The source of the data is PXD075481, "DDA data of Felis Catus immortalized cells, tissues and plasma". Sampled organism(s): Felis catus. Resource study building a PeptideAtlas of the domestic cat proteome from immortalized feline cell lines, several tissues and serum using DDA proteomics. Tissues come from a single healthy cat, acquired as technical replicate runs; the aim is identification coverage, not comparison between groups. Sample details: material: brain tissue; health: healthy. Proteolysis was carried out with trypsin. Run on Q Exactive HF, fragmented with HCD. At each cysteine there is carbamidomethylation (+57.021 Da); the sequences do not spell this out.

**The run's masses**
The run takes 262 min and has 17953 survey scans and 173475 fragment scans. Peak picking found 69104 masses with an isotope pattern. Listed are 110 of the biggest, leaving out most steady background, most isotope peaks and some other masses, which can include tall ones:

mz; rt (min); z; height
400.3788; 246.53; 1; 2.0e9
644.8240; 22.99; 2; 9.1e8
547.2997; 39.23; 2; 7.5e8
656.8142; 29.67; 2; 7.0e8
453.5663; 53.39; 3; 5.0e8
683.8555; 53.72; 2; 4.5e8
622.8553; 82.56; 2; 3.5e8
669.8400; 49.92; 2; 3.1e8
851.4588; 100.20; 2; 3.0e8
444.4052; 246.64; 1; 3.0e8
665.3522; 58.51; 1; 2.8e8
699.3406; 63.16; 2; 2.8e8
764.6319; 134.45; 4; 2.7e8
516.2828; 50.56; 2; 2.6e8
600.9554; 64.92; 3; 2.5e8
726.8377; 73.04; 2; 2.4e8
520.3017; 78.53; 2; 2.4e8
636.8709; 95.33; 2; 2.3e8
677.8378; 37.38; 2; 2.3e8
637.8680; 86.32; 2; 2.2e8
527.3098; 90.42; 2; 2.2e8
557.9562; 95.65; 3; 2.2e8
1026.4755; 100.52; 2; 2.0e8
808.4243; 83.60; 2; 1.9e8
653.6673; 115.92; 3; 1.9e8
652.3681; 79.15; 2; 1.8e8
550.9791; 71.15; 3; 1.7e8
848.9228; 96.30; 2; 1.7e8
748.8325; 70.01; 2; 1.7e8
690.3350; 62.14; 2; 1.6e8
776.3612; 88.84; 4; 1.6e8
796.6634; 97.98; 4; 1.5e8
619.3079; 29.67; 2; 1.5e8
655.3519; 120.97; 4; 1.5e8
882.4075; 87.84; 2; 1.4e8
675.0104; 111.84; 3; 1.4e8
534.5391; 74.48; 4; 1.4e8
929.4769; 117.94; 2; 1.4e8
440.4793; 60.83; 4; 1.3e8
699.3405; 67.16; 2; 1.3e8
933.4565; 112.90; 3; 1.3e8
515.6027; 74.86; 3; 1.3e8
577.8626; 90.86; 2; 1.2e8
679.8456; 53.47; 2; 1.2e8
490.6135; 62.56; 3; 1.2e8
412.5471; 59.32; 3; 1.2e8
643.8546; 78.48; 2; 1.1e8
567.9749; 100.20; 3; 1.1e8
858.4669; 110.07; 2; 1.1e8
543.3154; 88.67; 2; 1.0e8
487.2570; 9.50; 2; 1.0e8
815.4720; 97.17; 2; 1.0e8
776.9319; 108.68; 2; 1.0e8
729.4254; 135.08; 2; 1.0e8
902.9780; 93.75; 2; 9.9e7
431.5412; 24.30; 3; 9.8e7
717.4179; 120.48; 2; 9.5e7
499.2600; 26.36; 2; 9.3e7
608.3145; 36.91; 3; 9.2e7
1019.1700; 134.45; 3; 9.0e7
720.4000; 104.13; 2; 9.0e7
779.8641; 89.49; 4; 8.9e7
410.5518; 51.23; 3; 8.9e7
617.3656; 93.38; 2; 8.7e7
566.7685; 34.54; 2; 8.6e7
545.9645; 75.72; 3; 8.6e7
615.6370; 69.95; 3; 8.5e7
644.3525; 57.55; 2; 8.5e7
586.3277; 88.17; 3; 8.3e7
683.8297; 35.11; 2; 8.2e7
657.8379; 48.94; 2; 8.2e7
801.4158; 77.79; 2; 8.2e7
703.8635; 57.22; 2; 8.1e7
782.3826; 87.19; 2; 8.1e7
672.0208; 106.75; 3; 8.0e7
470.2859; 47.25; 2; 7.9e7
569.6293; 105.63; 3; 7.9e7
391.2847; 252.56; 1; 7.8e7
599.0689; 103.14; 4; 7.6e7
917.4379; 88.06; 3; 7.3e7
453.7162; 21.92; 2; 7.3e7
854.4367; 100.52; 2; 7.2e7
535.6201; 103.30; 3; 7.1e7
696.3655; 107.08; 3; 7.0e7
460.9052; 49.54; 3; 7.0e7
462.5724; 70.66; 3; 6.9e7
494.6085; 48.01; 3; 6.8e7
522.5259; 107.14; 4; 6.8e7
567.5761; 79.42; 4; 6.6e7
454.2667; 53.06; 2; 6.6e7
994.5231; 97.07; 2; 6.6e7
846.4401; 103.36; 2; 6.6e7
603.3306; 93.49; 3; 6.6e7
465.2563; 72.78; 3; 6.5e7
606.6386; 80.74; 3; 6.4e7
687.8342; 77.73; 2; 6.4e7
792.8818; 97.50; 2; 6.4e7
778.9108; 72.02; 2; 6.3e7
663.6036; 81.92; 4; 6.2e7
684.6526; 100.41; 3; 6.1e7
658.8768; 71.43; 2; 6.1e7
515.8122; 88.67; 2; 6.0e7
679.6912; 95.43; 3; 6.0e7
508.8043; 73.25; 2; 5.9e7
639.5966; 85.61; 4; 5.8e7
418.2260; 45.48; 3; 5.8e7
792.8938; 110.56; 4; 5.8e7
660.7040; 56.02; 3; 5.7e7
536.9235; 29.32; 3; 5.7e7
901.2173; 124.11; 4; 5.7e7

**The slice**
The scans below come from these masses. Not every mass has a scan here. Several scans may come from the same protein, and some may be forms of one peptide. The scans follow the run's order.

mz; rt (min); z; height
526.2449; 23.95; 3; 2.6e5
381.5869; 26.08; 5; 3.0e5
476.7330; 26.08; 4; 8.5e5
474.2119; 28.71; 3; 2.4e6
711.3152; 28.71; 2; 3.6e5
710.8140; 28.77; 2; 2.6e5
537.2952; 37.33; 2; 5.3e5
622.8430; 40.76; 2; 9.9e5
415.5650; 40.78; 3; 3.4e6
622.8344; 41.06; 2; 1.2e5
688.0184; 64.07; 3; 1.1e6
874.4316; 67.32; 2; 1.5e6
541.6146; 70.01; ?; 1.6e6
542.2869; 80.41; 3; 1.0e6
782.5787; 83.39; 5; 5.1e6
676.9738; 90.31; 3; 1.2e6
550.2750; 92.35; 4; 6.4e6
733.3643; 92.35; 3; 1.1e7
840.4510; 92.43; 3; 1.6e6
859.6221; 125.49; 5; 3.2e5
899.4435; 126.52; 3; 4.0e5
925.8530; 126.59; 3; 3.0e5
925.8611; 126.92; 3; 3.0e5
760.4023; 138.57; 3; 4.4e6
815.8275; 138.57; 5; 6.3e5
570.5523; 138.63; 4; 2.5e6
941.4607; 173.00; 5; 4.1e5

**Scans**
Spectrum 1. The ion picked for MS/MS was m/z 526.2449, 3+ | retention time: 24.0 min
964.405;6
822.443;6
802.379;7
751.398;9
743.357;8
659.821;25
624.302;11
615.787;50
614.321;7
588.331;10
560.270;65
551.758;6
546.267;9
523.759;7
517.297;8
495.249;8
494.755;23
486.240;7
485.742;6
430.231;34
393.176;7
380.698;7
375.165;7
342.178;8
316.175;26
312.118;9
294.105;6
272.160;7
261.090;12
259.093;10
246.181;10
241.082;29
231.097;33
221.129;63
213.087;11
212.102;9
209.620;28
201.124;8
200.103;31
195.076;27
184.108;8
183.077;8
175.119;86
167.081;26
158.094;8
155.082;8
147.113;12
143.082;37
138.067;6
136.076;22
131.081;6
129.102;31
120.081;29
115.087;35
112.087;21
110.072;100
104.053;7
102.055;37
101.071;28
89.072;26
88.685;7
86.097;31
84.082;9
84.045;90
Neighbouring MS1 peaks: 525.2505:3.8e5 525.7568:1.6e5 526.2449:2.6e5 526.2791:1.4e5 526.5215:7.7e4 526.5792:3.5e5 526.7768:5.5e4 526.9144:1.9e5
Best match: EEAQMEVEHYRR
Certainty: 0.99
Protein: V-type proton ATPase subunit G (ATP6V1G2, A0ABI7ZCS3)
What each peak is:
mz,ion
110.07,H immonium
84.05,E-H2O immonium
175.12,y1
560.27,y8²⁺
615.79,y9-NH3²⁺
102.06,a1
430.23,y6²⁺
231.10,a2
200.10,int(AQ)
241.08,b2-H2O
101.07,Q immonium
316.18,y4²⁺
659.82,y10²⁺
494.76,y7²⁺
136.08,Y immonium
112.09,R-NH3 immonium
261.09,int(ME)
624.30,y9²⁺
259.09,b2
312.12,b3-H2O
743.36,y5-NH3
158.09,y1-NH3
486.24,y7-NH3²⁺
614.32,y4-NH3
380.70,y5²⁺
104.05,M immonium
485.74,y7-H2O²⁺
551.76,y8-NH3²⁺

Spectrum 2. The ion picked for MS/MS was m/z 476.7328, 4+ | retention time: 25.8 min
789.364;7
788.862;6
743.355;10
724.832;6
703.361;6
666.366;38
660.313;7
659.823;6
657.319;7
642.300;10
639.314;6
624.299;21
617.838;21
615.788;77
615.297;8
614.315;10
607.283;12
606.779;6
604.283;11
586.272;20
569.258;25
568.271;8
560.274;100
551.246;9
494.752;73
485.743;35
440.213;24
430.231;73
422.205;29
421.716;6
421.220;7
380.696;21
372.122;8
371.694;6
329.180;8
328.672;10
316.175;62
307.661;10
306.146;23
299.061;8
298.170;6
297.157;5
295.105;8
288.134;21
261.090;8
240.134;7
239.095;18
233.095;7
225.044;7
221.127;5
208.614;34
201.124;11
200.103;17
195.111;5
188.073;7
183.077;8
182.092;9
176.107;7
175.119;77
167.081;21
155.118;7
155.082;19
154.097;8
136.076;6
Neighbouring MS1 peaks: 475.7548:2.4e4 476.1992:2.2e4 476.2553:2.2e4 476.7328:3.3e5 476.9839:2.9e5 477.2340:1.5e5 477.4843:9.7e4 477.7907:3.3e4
Relative to scan 1, the neutral mass is about 327.19 Da heavier. The peaks in common include scan 1's y1, y4²⁺, y5²⁺, y6²⁺, y7²⁺, y8²⁺, y9²⁺ and y10²⁺.
Best match: QAKEEAQMEVEHYRR
Certainty: 0.99
Protein: V-type proton ATPase subunit G (ATP6V1G2, A0ABI7ZCS3)
What each peak is:
mz,ion
560.27,y8²⁺
615.79,y9-NH3²⁺
175.12,y1
494.75,y7²⁺
430.23,y6²⁺
316.18,y4²⁺
485.74,y7-H2O²⁺
569.26,b5-NH3
440.21,y10³⁺
624.30,y9²⁺
380.70,y5²⁺
586.27,int(EHYR)
200.10,b2
614.32,y4-NH3
743.36,y5-NH3
307.66,y4-NH3²⁺
182.09,b2-H2O
261.09,int(ME)
615.30,y9-H2O²⁺
183.08,b2-NH3
568.27,b5-H2O
329.18,int(AKE)
789.36,y12²⁺+i
233.10,int(ME-CO)
421.22,y6-H2O²⁺
657.32,b6
136.08,Y immonium
371.69,y5-H2O²⁺
659.82,y10²⁺
421.72,y6-NH3²⁺
788.86,y12²⁺
639.31,b6-H2O

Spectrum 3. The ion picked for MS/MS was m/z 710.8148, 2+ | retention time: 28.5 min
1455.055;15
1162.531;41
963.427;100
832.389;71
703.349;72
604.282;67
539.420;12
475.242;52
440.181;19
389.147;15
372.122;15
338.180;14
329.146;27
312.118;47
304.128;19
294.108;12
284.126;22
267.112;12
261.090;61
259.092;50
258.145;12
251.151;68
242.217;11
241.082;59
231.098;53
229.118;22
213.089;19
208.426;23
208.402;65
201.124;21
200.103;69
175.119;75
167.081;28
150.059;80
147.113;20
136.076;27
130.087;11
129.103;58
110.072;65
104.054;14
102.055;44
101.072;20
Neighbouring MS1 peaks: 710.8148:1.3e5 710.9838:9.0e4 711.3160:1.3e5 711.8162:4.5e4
Best match: EEAQMEVEHYR
Certainty: 0.99
Protein: V-type proton ATPase subunit G (ATP6V1G2, A0ABI7ZCS3)
What each peak is:
mz,ion
963.43,y7
175.12,y1
703.35,y5
832.39,y6
200.10,int(AQ)
604.28,y4
110.07,H immonium
261.09,int(ME)
241.08,b2-H2O
231.10,a2
475.24,y3
259.09,b2
312.12,b3-H2O
102.06,a1
1162.53,y9
136.08,Y immonium
329.15,int(EAQ)
229.12,int(EV)
201.12,int(EV-CO)
101.07,Q immonium
440.18,b4-H2O
389.15,int(QME)
104.05,M immonium
338.18,y2

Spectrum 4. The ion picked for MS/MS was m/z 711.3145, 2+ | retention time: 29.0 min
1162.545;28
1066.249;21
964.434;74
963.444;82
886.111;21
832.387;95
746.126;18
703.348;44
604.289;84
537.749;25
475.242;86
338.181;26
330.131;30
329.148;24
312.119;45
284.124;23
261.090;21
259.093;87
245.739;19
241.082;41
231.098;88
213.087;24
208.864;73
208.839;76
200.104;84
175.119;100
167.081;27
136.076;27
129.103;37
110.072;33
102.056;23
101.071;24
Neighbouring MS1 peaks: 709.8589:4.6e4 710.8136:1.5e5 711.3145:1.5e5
Best match: EEAQMEVEHYR with an M+1 precursor
Certainty: 0.99
Protein: V-type proton ATPase subunit G (ATP6V1G2, A0ABI7ZCS3)
What each peak is:
mz,ion
175.12,y1
832.39,y6
231.10,a2
259.09,b2
475.24,y3
200.10,int(AQ)
604.29,y4
963.44,y7
312.12,b3-H2O
703.35,y5
241.08,b2-H2O
110.07,H immonium
330.13,b3
1162.55,y9
136.08,Y immonium
338.18,y2
329.15,int(EAQ)
101.07,Q immonium
102.06,a1
261.09,int(ME)

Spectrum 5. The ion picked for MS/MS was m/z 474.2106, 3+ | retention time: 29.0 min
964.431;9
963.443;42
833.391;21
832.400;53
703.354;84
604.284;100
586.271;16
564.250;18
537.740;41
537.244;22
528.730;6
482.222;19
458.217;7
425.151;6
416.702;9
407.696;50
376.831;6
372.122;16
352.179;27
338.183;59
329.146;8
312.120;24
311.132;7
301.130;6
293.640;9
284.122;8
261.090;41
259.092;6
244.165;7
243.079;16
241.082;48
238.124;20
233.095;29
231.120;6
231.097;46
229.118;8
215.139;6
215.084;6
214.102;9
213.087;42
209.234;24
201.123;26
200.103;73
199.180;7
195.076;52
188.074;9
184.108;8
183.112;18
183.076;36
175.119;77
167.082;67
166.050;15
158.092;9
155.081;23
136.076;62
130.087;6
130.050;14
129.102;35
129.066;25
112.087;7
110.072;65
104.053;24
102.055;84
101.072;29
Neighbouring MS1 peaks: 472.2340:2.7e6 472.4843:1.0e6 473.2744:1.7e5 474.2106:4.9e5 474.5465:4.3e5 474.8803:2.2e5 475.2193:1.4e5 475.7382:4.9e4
Same neutral mass as scan 3, in a different charge state and at about the same time. The peaks in common include scan 3's b2, y1, y2, y4, y5, y6 and y7.
Best match: EEAQMEVEHYR
Certainty: 0.99
Protein: V-type proton ATPase subunit G (ATP6V1G2, A0ABI7ZCS3)
What each peak is:
mz,ion
604.28,y4
703.35,y5
102.06,a1
175.12,y1
200.10,int(AQ)
110.07,H immonium
136.08,Y immonium
338.18,y2
832.40,y6
407.70,y6-H2O²⁺
241.08,b2-H2O
231.10,a2
963.44,y7
261.09,int(ME)
537.74,y8-NH3²⁺
101.07,Q immonium
233.10,int(ME-CO)
352.18,y5²⁺
201.12,int(EV-CO)
312.12,b3-H2O
104.05,M immonium
537.24,y8-H2O²⁺
238.12,y3²⁺
482.22,y7²⁺
243.08,int(ME-H2O)
586.27,y4-H2O
416.70,y6²⁺
158.09,y1-NH3
293.64,y4-H2O²⁺
329.15,int(EAQ)
229.12,int(EV)
112.09,R-NH3 immonium
458.22,y3-NH3
301.13,int(HY)
259.09,b2

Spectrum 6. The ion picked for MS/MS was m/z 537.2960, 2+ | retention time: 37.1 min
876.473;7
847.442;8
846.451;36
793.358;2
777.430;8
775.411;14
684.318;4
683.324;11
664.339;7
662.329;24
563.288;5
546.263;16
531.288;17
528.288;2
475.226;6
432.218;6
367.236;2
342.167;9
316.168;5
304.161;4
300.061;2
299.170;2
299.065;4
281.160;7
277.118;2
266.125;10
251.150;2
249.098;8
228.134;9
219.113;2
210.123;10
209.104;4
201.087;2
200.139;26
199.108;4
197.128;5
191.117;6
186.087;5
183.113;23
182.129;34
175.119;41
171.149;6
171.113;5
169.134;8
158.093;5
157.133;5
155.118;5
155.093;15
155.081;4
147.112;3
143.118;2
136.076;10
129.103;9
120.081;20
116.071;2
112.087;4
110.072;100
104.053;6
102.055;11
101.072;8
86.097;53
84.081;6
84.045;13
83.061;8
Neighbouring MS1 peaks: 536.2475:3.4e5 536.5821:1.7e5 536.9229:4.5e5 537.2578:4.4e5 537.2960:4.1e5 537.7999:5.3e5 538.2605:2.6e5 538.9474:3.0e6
Best match: QVALMVQER
Certainty: 0.99
Protein: aldehyde dehydrogenase (NAD(+)) (ALDH7A1, A0ABI7ZYH5)
What each peak is:
mz,ion
86.10,L/I immonium
175.12,y1
846.45,y7
200.14,a2
662.33,y5
531.29,y4
775.41,y6
84.05,E-H2O immonium
102.06,E immonium
210.12,b2-H2O
228.13,b2
101.07,a1
281.16,b3-H2O
432.22,y3
104.05,M immonium
316.17,int(ALM)
158.09,y1-NH3
304.16,y2
112.09,R-NH3 immonium
528.29,precursor-H2O²⁺
299.17,b3

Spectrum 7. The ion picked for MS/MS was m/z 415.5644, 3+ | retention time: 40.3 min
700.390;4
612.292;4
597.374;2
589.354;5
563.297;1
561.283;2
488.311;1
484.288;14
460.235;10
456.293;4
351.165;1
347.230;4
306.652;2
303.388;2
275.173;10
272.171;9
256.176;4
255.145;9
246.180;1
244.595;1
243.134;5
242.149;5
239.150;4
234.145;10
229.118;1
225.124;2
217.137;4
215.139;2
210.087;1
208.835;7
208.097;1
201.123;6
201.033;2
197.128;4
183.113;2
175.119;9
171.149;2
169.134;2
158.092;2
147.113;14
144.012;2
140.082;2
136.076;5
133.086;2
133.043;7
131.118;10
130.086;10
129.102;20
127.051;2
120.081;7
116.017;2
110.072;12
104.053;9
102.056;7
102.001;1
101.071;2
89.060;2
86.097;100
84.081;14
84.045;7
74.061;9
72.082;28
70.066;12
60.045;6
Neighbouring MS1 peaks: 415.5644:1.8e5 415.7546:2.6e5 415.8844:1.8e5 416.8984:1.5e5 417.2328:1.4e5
Best match: VRVELSTGMPR
Certainty: 0.99
Protein: Serine and arginine rich splicing factor 7 (SRSF7, A0ABI7YRK8)
What each peak is:
mz,ion
86.10,L/I immonium
72.08,V immonium
484.29,b4
70.07,P immonium
460.24,y4
104.05,M immonium
175.12,y1
74.06,T immonium
255.15,y2-NH3
272.17,y2
84.05,E-H2O immonium
120.08,b2-NH3²⁺
102.06,E immonium
60.05,S immonium
201.12,int(LS)
243.13,int(EL)
456.29,a4
256.18,b2
239.15,b2-NH3
225.12,int(EL-H2O)
215.14,int(EL-CO)
158.09,y1-NH3
597.37,b5
183.11,int(LS-H2O)
561.28,y5
229.12,int(VE)

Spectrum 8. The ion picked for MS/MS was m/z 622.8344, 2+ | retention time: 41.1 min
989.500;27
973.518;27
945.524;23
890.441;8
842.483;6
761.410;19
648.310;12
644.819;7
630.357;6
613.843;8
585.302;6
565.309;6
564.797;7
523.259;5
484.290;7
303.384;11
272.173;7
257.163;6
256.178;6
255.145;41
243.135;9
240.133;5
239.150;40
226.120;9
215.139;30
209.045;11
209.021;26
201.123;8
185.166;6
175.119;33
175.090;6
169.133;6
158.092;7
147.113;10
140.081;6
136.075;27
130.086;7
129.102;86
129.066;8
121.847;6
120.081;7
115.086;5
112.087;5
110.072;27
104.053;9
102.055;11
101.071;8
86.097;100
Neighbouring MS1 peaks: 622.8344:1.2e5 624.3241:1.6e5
The same neutral mass as scan 7, in a different charge state. Shared peaks include scan 7's b2, b4, y1 and y2.
Best match: VRVELSTGMPR
Certainty: 0.99
Protein: Serine and arginine rich splicing factor 7 (SRSF7, A0ABI7YRK8)
What each peak is:
mz,ion
86.10,L/I immonium
255.15,y2-NH3
239.15,b2-NH3
175.12,y1
215.14,int(EL-CO)
973.52,b9
989.50,y9
945.52,a9
761.41,y7
648.31,y6
102.06,E immonium
104.05,M immonium
243.14,int(EL)
890.44,y8
201.12,int(LS)
613.84,precursor-H2O²⁺
272.17,y2
158.09,y1-NH3
484.29,b4
564.80,y10-NH3²⁺
842.48,b8
256.18,b2
112.09,R-NH3 immonium

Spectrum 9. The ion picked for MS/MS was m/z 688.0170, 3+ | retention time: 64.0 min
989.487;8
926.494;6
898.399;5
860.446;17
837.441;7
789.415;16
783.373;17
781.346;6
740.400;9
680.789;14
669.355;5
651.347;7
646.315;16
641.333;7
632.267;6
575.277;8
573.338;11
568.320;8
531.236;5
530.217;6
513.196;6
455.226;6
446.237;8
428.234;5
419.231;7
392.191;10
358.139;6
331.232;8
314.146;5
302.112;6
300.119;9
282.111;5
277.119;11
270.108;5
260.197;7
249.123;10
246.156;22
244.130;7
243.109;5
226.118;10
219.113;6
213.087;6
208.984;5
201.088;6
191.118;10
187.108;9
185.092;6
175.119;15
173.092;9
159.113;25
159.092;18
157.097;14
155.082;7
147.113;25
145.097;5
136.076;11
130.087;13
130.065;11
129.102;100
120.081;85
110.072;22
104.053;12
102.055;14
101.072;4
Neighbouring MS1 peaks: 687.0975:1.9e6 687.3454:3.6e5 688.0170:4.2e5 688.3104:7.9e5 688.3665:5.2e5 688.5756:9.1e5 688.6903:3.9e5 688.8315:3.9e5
Best match: SVKGPDGLTAFEATDNQAIK
Certainty: 0.99
Protein: Myotrophin (MTPN, A0ABI7WJ74)
What each peak is:
mz,ion
129.10,y1-H2O
120.08,F immonium
159.11,a2
147.11,y1
860.45,y8
789.42,y7
646.32,y12-NH3²⁺
102.06,E immonium
130.09,y1-NH3
573.34,y5
187.11,b2
989.49,y9
331.23,y3
260.20,y2
837.44,b9-H2O
641.33,b7
419.23,b9-H2O²⁺
926.49,b10
358.14,int(DNQ)
270.11,int(GPD)
314.15,int(NQA)
428.23,b9²⁺
101.07,Q immonium

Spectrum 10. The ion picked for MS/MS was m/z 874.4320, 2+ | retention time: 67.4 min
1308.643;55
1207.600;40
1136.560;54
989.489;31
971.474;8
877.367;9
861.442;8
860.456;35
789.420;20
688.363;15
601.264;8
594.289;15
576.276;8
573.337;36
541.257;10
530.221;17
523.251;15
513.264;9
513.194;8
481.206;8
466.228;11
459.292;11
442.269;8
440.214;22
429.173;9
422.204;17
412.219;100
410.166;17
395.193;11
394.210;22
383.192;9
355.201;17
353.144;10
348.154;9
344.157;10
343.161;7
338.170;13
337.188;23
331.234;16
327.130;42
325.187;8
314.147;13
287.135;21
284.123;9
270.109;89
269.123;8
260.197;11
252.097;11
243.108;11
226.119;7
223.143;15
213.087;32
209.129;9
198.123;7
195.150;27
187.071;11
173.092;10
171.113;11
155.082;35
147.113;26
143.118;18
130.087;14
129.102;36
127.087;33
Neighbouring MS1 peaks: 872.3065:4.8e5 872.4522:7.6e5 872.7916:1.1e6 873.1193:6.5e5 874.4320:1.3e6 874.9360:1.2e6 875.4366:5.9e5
Compared with scan 9, the neutral mass is about 314.18 Da lighter. Recurring here: that scan's y1, y2, y3, y5, y8 and y9.
Best match: GPDGLTAFEATDNQAIK
Certainty: 0.99
Protein: Myotrophin (MTPN, A0ABI7WJ74)
What each peak is:
mz,ion
412.22,a5
270.11,b3
1308.64,y12
1136.56,y10
327.13,b4
1207.60,y11
129.10,y1-H2O
573.34,y5
155.08,b2
860.46,y8
127.09,a2
213.09,int(PD)
989.49,y9
147.11,y1
440.21,b5
143.12,int(GL-CO)
422.20,b5-H2O
331.23,y3
523.25,b6-H2O
594.29,b7-H2O
688.36,y6
130.09,y1-NH3
314.15,int(NQA)
252.10,b3-H2O
171.11,int(GL)
260.20,y2
243.11,int(NQ)
459.29,y4
541.26,b6
173.09,int(TA)
513.26,a6
348.15,int(AFE)
429.17,int(DNQA)
383.19,int(PDGL)
442.27,y4-NH3
971.47,y9-H2O

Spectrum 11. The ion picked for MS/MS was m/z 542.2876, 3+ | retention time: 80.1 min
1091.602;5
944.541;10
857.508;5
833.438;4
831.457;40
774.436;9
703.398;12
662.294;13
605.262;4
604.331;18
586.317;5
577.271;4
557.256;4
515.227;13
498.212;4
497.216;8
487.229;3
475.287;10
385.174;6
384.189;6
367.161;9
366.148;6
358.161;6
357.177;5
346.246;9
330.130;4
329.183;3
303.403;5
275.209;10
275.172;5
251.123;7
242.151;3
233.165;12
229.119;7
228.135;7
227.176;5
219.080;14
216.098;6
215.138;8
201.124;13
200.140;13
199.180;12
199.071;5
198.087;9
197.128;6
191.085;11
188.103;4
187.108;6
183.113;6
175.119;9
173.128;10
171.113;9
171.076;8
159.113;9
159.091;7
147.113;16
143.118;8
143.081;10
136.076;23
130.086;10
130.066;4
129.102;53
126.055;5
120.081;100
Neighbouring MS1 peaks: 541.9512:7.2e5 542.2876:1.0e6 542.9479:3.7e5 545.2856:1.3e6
Best match: QSVSMFLGAVEEAKK with an M+1 precursor
Certainty: 0.99
Protein: aldehyde dehydrogenase (NAD(+)) (ALDH7A1, A0ABI7ZYH5)
What each peak is:
mz,ion
120.08,F immonium
129.10,y1-H2O
831.46,y8
604.33,y5
147.11,y1
219.08,int(SM)
200.14,int(AK)
515.23,b5-H2O
662.29,b6-H2O
201.12,int(VE-CO)
703.40,y6
191.09,int(SM-CO)
130.09,y1-NH3
275.21,y2
475.29,y4
944.54,y9
774.44,y7
198.09,b2-H2O
171.11,int(LG)
159.11,int(SV-CO)
346.25,y3
143.12,int(LG-CO)
229.12,int(VE)
228.14,int(GAV)
385.17,b4-NH3
384.19,b4-H2O
358.16,int(VEE)
366.15,int(SMF)
187.11,int(SV)
216.10,b2
586.32,y5-H2O
1091.60,y10
357.18,int(GAVE)
199.07,b2-NH3
330.13,int(EEA)
188.10,a2
242.15,int(LGA)
329.18,int(EAK)

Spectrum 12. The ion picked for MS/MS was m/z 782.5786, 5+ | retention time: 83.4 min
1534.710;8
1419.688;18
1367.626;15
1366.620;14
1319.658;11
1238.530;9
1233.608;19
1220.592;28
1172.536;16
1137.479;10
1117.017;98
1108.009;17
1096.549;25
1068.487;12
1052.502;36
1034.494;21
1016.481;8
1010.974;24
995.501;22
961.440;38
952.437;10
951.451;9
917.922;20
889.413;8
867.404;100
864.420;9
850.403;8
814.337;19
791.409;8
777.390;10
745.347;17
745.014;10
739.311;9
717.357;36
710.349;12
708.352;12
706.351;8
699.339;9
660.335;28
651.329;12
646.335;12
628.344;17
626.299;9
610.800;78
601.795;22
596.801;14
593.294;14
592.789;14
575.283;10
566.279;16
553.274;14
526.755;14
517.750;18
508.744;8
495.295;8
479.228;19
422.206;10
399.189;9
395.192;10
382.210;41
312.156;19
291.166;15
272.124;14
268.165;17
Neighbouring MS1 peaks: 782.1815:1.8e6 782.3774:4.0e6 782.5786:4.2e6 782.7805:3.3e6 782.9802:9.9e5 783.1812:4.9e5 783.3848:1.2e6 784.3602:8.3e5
Best match: SPSPTVHASSTPAVNIQPDVSGGWDWHTKPGSFGMGSK with an M+2 precursor
Certainty: 0.90
Could also be: SPSPTVHASSTPAVNIQ[Deamidated]PDVSGGWDWHTKPGSFGMGSK with an M+1 precursor (0.05)
The extra dalton could be deamidation or an isotope peak.
Protein: DnaJ heat shock protein family (Hsp40) member C6 (DNAJC6, A0ABI7YNP8)
What each peak is, taking the likeliest candidate:
mz,ion
867.40,y9
1117.02,y21²⁺
610.80,b13²⁺
382.21,int(PAVN)
961.44,y18²⁺
717.36,b15²⁺
1052.50,b11
660.34,b14²⁺
1220.59,b13
1096.55,y11
1010.97,y19²⁺
601.80,b13-H2O²⁺
995.50,y10
1034.49,b11-H2O
917.92,y17²⁺
312.16,int(PDV)
1233.61,y12
479.23,y5
1419.69,y13
517.75,b11-H2O²⁺
1108.01,y21-H2O²⁺
745.35,y21³⁺+i
268.17,int(PAV)
1172.54,y22-NH3²⁺
566.28,b12-H2O²⁺
291.17,y3
526.76,b11²⁺
272.12,b3
651.33,b14-H2O²⁺
1068.49,y20²⁺
710.35,y13²⁺
708.35,b15-H2O²⁺
1319.66,b14
952.44,y18-H2O²⁺
777.39,b8
575.28,b12²⁺
745.01,y21³⁺
422.21,y4
864.42,b9
626.30,y6
399.19,int(PDVS)
951.45,b10
889.41,y16²⁺
706.35,b7
1534.71,y14
495.30,int(PAVNI)

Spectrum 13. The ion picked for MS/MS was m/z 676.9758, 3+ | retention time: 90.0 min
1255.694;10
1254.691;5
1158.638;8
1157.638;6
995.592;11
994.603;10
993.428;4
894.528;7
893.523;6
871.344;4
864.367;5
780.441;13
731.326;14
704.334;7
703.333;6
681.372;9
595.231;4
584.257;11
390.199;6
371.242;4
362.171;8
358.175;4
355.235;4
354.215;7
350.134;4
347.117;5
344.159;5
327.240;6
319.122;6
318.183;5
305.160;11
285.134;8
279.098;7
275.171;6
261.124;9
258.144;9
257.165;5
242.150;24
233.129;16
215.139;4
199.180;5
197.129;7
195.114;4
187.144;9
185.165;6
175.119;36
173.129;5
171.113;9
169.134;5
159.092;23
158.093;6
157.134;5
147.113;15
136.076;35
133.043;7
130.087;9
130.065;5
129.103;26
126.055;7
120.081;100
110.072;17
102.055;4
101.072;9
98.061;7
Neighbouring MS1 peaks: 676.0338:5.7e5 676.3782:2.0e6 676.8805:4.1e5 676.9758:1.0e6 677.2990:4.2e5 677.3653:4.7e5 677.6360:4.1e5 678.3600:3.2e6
Best match: HFGQGGFFSSLCWQDQK
Certainty: 0.99
Protein: DnaJ heat shock protein family (Hsp40) member C6 (DNAJC6, A0ABI7YNP8)
What each peak is:
mz,ion
120.08,F immonium
129.10,y1-H2O
159.09,W immonium
110.07,H immonium
147.11,y1
731.33,b7
584.26,b6
130.09,y1-NH3
258.14,y2-NH3
101.07,Q immonium
285.13,b2
133.04,C(cam) immonium
704.33,y5
390.20,y3
703.33,a7
275.17,y2
864.37,y6
344.16,y5-NH3²⁺
Likely co-fragmented peptide: PPYTIVYFPVR [z=2] - y1 175.12, b2 195.11, b3 358.18, y3 371.24, y5 681.37, y6 780.44, y7 893.52, y9 1157.64, y10 1254.69

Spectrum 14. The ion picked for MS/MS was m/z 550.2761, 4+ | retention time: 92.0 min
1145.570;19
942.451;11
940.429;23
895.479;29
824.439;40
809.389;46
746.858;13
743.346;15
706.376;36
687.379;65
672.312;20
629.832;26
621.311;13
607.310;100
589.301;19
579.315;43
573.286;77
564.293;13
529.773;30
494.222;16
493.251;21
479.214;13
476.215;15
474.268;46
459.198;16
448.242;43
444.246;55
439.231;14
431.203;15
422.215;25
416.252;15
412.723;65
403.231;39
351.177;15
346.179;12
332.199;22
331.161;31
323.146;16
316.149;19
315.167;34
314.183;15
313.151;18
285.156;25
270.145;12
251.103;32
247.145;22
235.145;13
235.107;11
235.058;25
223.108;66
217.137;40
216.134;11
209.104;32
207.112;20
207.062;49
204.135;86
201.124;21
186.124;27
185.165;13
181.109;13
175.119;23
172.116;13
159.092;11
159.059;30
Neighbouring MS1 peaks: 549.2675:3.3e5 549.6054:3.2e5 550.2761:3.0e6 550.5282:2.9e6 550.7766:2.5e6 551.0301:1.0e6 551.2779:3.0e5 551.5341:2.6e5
Best match: KSDIYVCM[Oxidation]ISSAHNVAAQGK with an M+3 precursor
Certainty: 0.99
Protein: Rab GDP dissociation inhibitor (GDI2, A0ABI7Y7N5)
What each peak is:
mz,ion
607.31,b5
204.14,y2
687.38,y7
412.72,y8²⁺
444.25,b4
474.27,y5
579.32,a5
448.24,y9²⁺
824.44,y8
403.23,y4
706.38,b6
315.17,y3-NH3
209.10,int(AH)
331.16,b3
895.48,y9
186.12,y2-H2O
422.22,int(AHNV)
285.16,int(NVA)
201.12,int(IS)
316.15,int(SDI)
589.30,b5-H2O
313.15,b3-H2O
323.15,int(AHN)
416.25,a4
351.18,int(HNV)
314.18,y3-H2O
479.21,int(SDIY)
181.11,int(AH-CO)
216.13,b2

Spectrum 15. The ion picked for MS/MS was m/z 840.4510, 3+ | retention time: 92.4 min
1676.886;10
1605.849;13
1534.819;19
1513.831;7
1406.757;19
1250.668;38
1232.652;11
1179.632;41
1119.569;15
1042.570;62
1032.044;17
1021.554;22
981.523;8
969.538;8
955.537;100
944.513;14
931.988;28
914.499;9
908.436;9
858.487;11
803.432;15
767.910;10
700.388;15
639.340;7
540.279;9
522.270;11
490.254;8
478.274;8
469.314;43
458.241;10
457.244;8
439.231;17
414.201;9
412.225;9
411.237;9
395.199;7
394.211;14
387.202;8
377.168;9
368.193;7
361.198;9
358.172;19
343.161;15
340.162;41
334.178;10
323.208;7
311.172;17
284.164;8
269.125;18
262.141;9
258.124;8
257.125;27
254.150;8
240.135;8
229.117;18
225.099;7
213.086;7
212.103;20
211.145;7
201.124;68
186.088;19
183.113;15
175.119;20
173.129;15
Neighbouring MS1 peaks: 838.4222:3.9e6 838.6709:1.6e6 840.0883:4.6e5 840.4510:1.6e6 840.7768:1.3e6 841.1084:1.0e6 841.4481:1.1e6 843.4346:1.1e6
Best match: AGQTVTVWAAGAGVAHSPPSTLVWR
Certainty: 0.99
Protein: Lamin B2 (LMNB2, A0ABI7YKX7)
What each peak is:
mz,ion
955.54,y8
201.12,int(TV)
1042.57,y9
1179.63,y10
340.16,b4-H2O
1250.67,y11
931.99,y18²⁺
257.13,b3
175.12,y1
1534.82,y15
1406.76,y13
186.09,int(GQ)
358.17,b4
1032.04,y20²⁺
439.23,b5-H2O
183.11,int(TV-H2O)
173.13,int(TV-CO)
803.43,y16²⁺
1605.85,y16
1232.65,y11-H2O
858.49,y7
458.24,int(TVWA)
767.91,y15²⁺
1676.89,y17
361.20,y2
540.28,b6-H2O
478.27,y8²⁺
981.52,y19²⁺
387.20,int(TVW)
258.12,int(WA)
457.24,b5
225.10,int(HS)
639.34,b7-H2O
Likely co-fragmented peptide: DINAYNGQEPTEKLPFPIIDDK [z=3] - b2 229.12, y2 262.14, b3 343.16, y3 377.17, b4 414.20, y4 490.25, y6 700.39, y8 944.51

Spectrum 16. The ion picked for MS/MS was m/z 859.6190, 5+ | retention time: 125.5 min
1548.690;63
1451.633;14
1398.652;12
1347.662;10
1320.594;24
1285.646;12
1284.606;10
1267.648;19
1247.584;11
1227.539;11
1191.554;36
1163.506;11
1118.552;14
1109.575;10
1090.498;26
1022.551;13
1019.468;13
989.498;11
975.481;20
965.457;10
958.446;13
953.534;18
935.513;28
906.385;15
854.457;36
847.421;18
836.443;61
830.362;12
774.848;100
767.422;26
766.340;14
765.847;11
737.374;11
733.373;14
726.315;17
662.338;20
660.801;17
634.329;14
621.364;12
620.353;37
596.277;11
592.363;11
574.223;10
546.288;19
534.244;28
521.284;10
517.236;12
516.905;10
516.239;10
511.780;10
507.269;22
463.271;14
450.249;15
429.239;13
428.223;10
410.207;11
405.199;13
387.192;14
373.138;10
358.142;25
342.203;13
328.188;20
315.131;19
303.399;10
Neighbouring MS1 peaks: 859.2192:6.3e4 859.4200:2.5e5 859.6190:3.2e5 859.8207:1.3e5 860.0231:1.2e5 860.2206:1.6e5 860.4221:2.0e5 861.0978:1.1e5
Best match: VNVHGIFSVSSASLVEVLKFEENEEPMETDQNAKEEEK with an M+2 precursor
Certainty: 0.98
Protein: Heat shock 70 kDa protein 4 (HSPA4, A0ABI7ZVE3)
What each peak is:
mz,ion
774.85,y13²⁺
1548.69,y13
836.44,b8-H2O
620.35,b6
1191.55,y10
854.46,b8
935.51,b9-H2O
534.24,y4
1090.50,y9
767.42,b7
358.14,int(EPM)
1320.59,y11
507.27,b5
975.48,y8
662.34,y5
328.19,int(VEV)
1267.65,b13-H2O
953.53,b9
847.42,y7
726.32,y12²⁺
660.80,y11²⁺
450.25,b4
733.37,y6
766.34,y13-NH3²⁺
634.33,b13-H2O²⁺
387.19,y3-H2O
1451.63,y12
958.45,y8-NH3
342.20,int(LVE)
405.20,y3
1022.55,b10-H2O
429.24,int(SLVE)
830.36,y14-H2O²⁺
517.24,y13³⁺+i
1285.65,b13
596.28,y10²⁺
1227.54,y20²⁺
592.36,a6
765.85,y13-H2O²⁺
1163.51,y19²⁺
1109.58,b11-H2O
373.14,int(EEN)
516.24,y4-H2O
965.46,y24³⁺
511.78,b10-H2O²⁺
574.22,int(PMETD)
516.91,y13³⁺

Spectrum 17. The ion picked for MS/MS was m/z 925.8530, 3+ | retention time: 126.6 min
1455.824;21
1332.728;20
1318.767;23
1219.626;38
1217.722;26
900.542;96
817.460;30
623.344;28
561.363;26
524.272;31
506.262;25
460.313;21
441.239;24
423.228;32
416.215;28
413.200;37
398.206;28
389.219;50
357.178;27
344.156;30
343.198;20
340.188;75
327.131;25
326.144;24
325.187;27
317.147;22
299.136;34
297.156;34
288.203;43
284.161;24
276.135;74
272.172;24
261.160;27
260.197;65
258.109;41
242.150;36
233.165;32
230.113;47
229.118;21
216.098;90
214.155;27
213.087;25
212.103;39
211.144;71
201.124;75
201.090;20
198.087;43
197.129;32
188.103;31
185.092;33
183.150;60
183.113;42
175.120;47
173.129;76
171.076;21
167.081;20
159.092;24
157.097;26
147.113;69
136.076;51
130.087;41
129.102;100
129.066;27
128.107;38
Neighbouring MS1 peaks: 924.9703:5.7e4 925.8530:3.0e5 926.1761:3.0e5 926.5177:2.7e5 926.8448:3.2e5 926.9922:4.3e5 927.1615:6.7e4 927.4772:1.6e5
Best match: VTNTQIFQLQFHTGFIPLETTVLK
Certainty: 0.90
Protein: DnaJ heat shock protein family (Hsp40) member C6 (DNAJC6, A0ABI7YNP8)
What each peak is:
mz,ion
129.10,y1-H2O
900.54,y8
173.13,a2
340.19,int(PLE)
201.12,b2
147.11,y1
260.20,y2
389.22,int(QIF)
183.11,b2-H2O
130.09,y1-NH3
299.14,int(TNT-H2O)
297.16,b3-H2O
344.16,int(NTQ)
398.21,b4-H2O
416.22,b4
325.19,int(TQI-H2O)
561.36,y5
1217.72,y11
326.14,int(NTQ-H2O)
441.24,int(PLET)
1318.77,y12
317.15,int(TNT)
460.31,y4
1455.82,y13
343.20,int(TQI)

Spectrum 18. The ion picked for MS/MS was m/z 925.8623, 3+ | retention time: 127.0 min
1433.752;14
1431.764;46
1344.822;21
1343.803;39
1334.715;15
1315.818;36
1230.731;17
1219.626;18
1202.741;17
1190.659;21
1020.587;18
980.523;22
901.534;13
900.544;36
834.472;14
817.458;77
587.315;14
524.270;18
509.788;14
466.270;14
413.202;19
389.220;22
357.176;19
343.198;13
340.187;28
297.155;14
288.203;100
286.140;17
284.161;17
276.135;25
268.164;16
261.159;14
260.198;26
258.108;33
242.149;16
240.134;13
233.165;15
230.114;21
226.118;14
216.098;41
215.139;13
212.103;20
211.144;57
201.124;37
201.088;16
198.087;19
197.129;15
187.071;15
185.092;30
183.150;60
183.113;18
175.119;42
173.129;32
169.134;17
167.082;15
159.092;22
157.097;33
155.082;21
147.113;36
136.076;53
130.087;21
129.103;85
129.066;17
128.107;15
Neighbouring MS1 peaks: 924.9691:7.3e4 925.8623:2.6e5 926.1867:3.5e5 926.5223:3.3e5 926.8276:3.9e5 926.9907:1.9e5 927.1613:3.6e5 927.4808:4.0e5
The same precursor as scan 17 and at about the same time. Recurring here: that scan's b2, y1, y2 and y8.
Best match: VTNTQIFQLQFHTGFIPLETTVLK
Certainty: 0.60
Protein: DnaJ heat shock protein family (Hsp40) member C6 (DNAJC6, A0ABI7YNP8), if the peptide is right
What each peak is:
mz,ion
129.10,y1-H2O
201.12,b2
147.11,y1
900.54,y8
173.13,a2
260.20,y2
130.09,y1-NH3
183.11,b2-H2O
297.16,b3-H2O

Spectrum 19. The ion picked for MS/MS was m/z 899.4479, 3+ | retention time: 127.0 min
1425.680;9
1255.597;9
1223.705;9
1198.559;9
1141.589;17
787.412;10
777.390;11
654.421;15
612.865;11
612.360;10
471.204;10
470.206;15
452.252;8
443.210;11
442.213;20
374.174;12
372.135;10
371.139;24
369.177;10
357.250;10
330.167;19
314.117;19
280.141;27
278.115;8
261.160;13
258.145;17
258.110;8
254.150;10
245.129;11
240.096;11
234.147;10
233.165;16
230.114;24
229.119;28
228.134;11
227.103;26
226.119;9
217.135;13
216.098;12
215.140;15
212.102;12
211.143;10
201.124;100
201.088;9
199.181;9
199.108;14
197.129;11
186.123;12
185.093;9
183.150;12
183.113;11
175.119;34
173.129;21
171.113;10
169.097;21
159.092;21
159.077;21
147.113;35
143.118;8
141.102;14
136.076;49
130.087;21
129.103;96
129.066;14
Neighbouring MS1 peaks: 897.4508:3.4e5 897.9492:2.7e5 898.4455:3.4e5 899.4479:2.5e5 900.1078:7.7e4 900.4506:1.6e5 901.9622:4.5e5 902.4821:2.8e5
Best match: DITGAVSNPEFFNYGVEAYEAFKK
Certainty: 0.60
Protein: N-ribosyldihydronicotinamide:quinone dehydrogenase 2 (NQO2, A0ABI7XSZ0), if the peptide is right
What each peak is:
mz,ion
201.12,a2
129.10,y1-H2O
136.08,Y immonium
147.11,y1
229.12,b2
230.11,int(TGA)
130.09,y1-NH3
330.17,b3
1141.59,y10
258.15,int(AVS)
212.10,int(TGA-H2O)
374.17,int(PEF)
228.13,int(GAV)
369.18,b4-H2O

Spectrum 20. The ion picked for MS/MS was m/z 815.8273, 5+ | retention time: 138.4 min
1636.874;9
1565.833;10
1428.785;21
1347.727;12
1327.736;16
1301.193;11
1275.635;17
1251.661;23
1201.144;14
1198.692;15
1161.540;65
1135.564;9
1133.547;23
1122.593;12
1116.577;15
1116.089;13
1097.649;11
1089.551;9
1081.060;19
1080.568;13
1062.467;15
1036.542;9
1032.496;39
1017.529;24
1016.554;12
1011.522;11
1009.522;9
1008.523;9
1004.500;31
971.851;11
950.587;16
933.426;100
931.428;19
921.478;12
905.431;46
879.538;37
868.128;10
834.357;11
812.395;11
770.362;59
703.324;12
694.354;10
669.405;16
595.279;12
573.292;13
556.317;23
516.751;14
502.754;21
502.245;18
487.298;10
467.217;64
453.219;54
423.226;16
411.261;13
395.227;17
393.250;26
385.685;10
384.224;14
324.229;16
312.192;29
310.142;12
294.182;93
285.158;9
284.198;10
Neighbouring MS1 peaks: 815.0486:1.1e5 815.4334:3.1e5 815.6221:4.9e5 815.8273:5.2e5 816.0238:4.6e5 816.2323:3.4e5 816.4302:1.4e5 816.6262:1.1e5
Best match: VMDRPGNYVEPTIVTGLAHDASIAHTETFAPILYVFK with an M+2 precursor
Certainty: 0.99
Protein: aldehyde dehydrogenase (NAD(+)) (ALDH7A1, A0ABI7ZYH5)
What each peak is:
mz,ion
933.43,b8
294.18,y2
1161.54,b10
467.22,b8²⁺
770.36,b7
905.43,a8
1032.50,b9
879.54,y7
1004.50,a9
312.19,int(PTI)
393.25,y3
556.32,y4
1251.66,y23²⁺
1133.55,a10
1428.79,y12
1081.06,y19²⁺+i
502.25,b4
1327.74,y11
669.41,y5
324.23,int(PIL)
1198.69,y10
516.75,b9²⁺
1201.14,y22²⁺
411.26,int(PTIV)
1080.57,y19²⁺
1116.09,y20²⁺
1301.19,y24²⁺
1097.65,y9
1565.83,y13
385.69,b7²⁺
1636.87,y14
1135.56,b32³⁺

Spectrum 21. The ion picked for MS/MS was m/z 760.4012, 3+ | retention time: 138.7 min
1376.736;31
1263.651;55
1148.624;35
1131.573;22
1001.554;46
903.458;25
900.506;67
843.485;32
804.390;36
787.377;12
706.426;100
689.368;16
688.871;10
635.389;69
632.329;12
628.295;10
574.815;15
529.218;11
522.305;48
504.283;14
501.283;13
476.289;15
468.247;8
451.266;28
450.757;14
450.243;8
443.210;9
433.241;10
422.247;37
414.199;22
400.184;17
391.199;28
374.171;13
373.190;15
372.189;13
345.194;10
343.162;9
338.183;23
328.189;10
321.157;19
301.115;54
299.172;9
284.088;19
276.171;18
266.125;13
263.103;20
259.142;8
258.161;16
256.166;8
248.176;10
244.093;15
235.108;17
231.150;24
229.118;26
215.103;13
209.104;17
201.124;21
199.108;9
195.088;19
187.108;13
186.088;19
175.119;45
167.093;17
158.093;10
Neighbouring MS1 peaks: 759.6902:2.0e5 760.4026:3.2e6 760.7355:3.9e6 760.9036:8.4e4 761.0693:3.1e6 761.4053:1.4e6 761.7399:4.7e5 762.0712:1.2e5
Best match: KFDLGQDVIDFTGHALALYR
Certainty: 0.99
Protein: Rab GDP dissociation inhibitor (GDI2, A0ABI7Y7N5)
What each peak is:
mz,ion
706.43,y6
635.39,y5
900.51,y8
1263.65,y11
301.12,int(GQD)
522.31,y4
1001.55,y9
175.12,y1
422.25,y7²⁺
804.39,b7
1148.62,y10
843.49,y7
1376.74,y12
391.20,b3
451.27,y3
229.12,int(DL)
903.46,b8
338.18,y2
1131.57,b10
414.20,int(DLGQ)
201.12,int(DL-CO)
263.10,int(FD)
186.09,int(GQ)
321.16,y2-NH3
195.09,int(GH)
276.17,b2
400.18,int(GQDV)
235.11,int(FD-CO)
209.10,int(HA)
167.09,int(GH-CO)
689.37,b6
258.16,b2-H2O
373.19,b3-H2O
476.29,a4
574.82,y10²⁺
244.09,int(QD)
504.28,b4
450.76,y8²⁺
374.17,b3-NH3
266.13,int(GHA)
215.10,int(DV)
501.28,y9²⁺
187.11,int(DV-CO)
632.33,y11²⁺
248.18,a2
688.87,y12²⁺
328.19,int(DVI)
158.09,y1-NH3
299.17,int(LGQ)
343.16,int(QDV)
256.17,int(ALA)
259.14,b2-NH3

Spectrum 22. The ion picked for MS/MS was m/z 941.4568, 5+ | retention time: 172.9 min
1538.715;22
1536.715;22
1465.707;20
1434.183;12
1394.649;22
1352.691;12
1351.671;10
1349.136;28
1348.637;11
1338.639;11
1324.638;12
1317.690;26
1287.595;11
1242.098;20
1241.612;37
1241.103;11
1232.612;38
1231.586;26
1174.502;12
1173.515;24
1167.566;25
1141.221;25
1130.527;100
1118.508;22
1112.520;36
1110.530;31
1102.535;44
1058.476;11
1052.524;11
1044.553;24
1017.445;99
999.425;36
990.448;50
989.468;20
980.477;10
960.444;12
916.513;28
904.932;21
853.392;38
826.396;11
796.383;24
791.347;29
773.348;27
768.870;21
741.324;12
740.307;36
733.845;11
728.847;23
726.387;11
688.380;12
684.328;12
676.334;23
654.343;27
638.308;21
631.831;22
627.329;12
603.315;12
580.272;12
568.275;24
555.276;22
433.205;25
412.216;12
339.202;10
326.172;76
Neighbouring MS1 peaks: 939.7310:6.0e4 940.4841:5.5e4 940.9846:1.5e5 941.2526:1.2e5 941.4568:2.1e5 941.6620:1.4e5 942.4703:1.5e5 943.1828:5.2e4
Best match: EFGWRDPELPEVIQMLQHQFPSVQSNAAAYLQHLCFGDNK with an M+3 precursor
Certainty: 0.85
Protein: Catenin delta 2 (CTNND2, A0ABI7XRI5)
What each peak is:
mz,ion
1130.53,b9
1017.45,b8
326.17,int(PEV)
990.45,y8
1102.54,a9
1232.61,b20-NH3²⁺
853.39,y7
1241.61,b20²⁺+i
740.31,y6
999.43,b8-H2O
1112.52,b9-H2O
1110.53,y20²⁺
791.35,b6
773.35,b6-H2O
1231.59,y10
433.21,y4
1167.57,b19²⁺
1536.72,y13
1394.65,y11
1538.72,b26-NH3²⁺
1118.51,y9
768.87,y13²⁺
904.93,y16²⁺
1465.71,y12
580.27,y5
1324.64,b22-NH3²⁺
960.44,y17-NH3²⁺
1241.10,b20²⁺

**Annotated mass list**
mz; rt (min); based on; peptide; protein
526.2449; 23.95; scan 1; EEAQMEVEHYRR; ATP6V1G2
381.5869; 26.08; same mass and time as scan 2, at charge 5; QAKEEAQMEVEHYRR; ATP6V1G2
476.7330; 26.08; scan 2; QAKEEAQMEVEHYRR; ATP6V1G2
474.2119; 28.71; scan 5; EEAQMEVEHYR; ATP6V1G2
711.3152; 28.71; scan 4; EEAQMEVEHYR with an M+1 precursor; ATP6V1G2
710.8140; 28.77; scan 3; EEAQMEVEHYR; ATP6V1G2
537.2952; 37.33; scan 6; QVALMVQER; ALDH7A1
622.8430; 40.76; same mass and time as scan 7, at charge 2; VRVELSTGMPR; SRSF7
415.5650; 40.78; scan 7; VRVELSTGMPR; SRSF7
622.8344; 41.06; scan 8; VRVELSTGMPR; SRSF7
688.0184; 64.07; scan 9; SVKGPDGLTAFEATDNQAIK; MTPN
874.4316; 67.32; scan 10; GPDGLTAFEATDNQAIK; MTPN
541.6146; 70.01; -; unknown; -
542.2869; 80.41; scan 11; QSVSMFLGAVEEAKK with an M+1 precursor; ALDH7A1
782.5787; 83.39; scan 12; SPSPTVHASSTPAVNIQPDVSGGWDWHTKPGSFGMGSK with an M+2 precursor; DNAJC6
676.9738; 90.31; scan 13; HFGQGGFFSSLCWQDQK; DNAJC6
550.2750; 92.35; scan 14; KSDIYVCM[Oxidation]ISSAHNVAAQGK with an M+3 precursor; GDI2
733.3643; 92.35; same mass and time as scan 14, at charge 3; KSDIYVCM[Oxidation]ISSAHNVAAQGK with an M+3 precursor; GDI2
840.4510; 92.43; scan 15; AGQTVTVWAAGAGVAHSPPSTLVWR; LMNB2
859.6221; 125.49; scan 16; VNVHGIFSVSSASLVEVLKFEENEEPMETDQNAKEEEK with an M+2 precursor; HSPA4
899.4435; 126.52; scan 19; DITGAVSNPEFFNYGVEAYEAFKK (uncertain); NQO2, if the peptide is right
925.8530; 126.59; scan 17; VTNTQIFQLQFHTGFIPLETTVLK; DNAJC6
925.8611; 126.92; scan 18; VTNTQIFQLQFHTGFIPLETTVLK (uncertain); DNAJC6, if the peptide is right
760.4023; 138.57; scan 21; KFDLGQDVIDFTGHALALYR; GDI2
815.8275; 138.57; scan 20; VMDRPGNYVEPTIVTGLAHDASIAHTETFAPILYVFK with an M+2 precursor; ALDH7A1
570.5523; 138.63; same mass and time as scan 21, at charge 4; KFDLGQDVIDFTGHALALYR; GDI2
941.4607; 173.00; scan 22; EFGWRDPELPEVIQMLQHQFPSVQSNAAAYLQHLCFGDNK with an M+3 precursor; CTNND2

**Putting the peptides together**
- Scans 1, 2, 3, 4 and 5: 3 peptides of V-type proton ATPase subunit G (ATP6V1G2, A0ABI7ZCS3). These scans cover residues 75-89 of its 158 residues.
- Scans 6, 11 and 20: 3 peptides of aldehyde dehydrogenase (NAD(+)) (ALDH7A1, A0ABI7ZYH5). These scans cover residues 356-364, 451-465 and 476-512 of its 714 residues.
- Scans 9 and 10: 2 peptides of Myotrophin (MTPN, A0ABI7WJ74). These scans cover residues 95-114 of its 118 residues.
- Scans 12, 13 and 17: 3 peptides of DnaJ heat shock protein family (Hsp40) member C6 (DNAJC6, A0ABI7YNP8). These scans cover residues 434-457, 538-554 and 735-772 of its 1032 residues. Scan 18 may belong here too.
- Scans 14 and 21: 2 peptides of Rab GDP dissociation inhibitor (GDI2, A0ABI7Y7N5). These scans cover residues 174-193 and 329-348 of its 445 residues.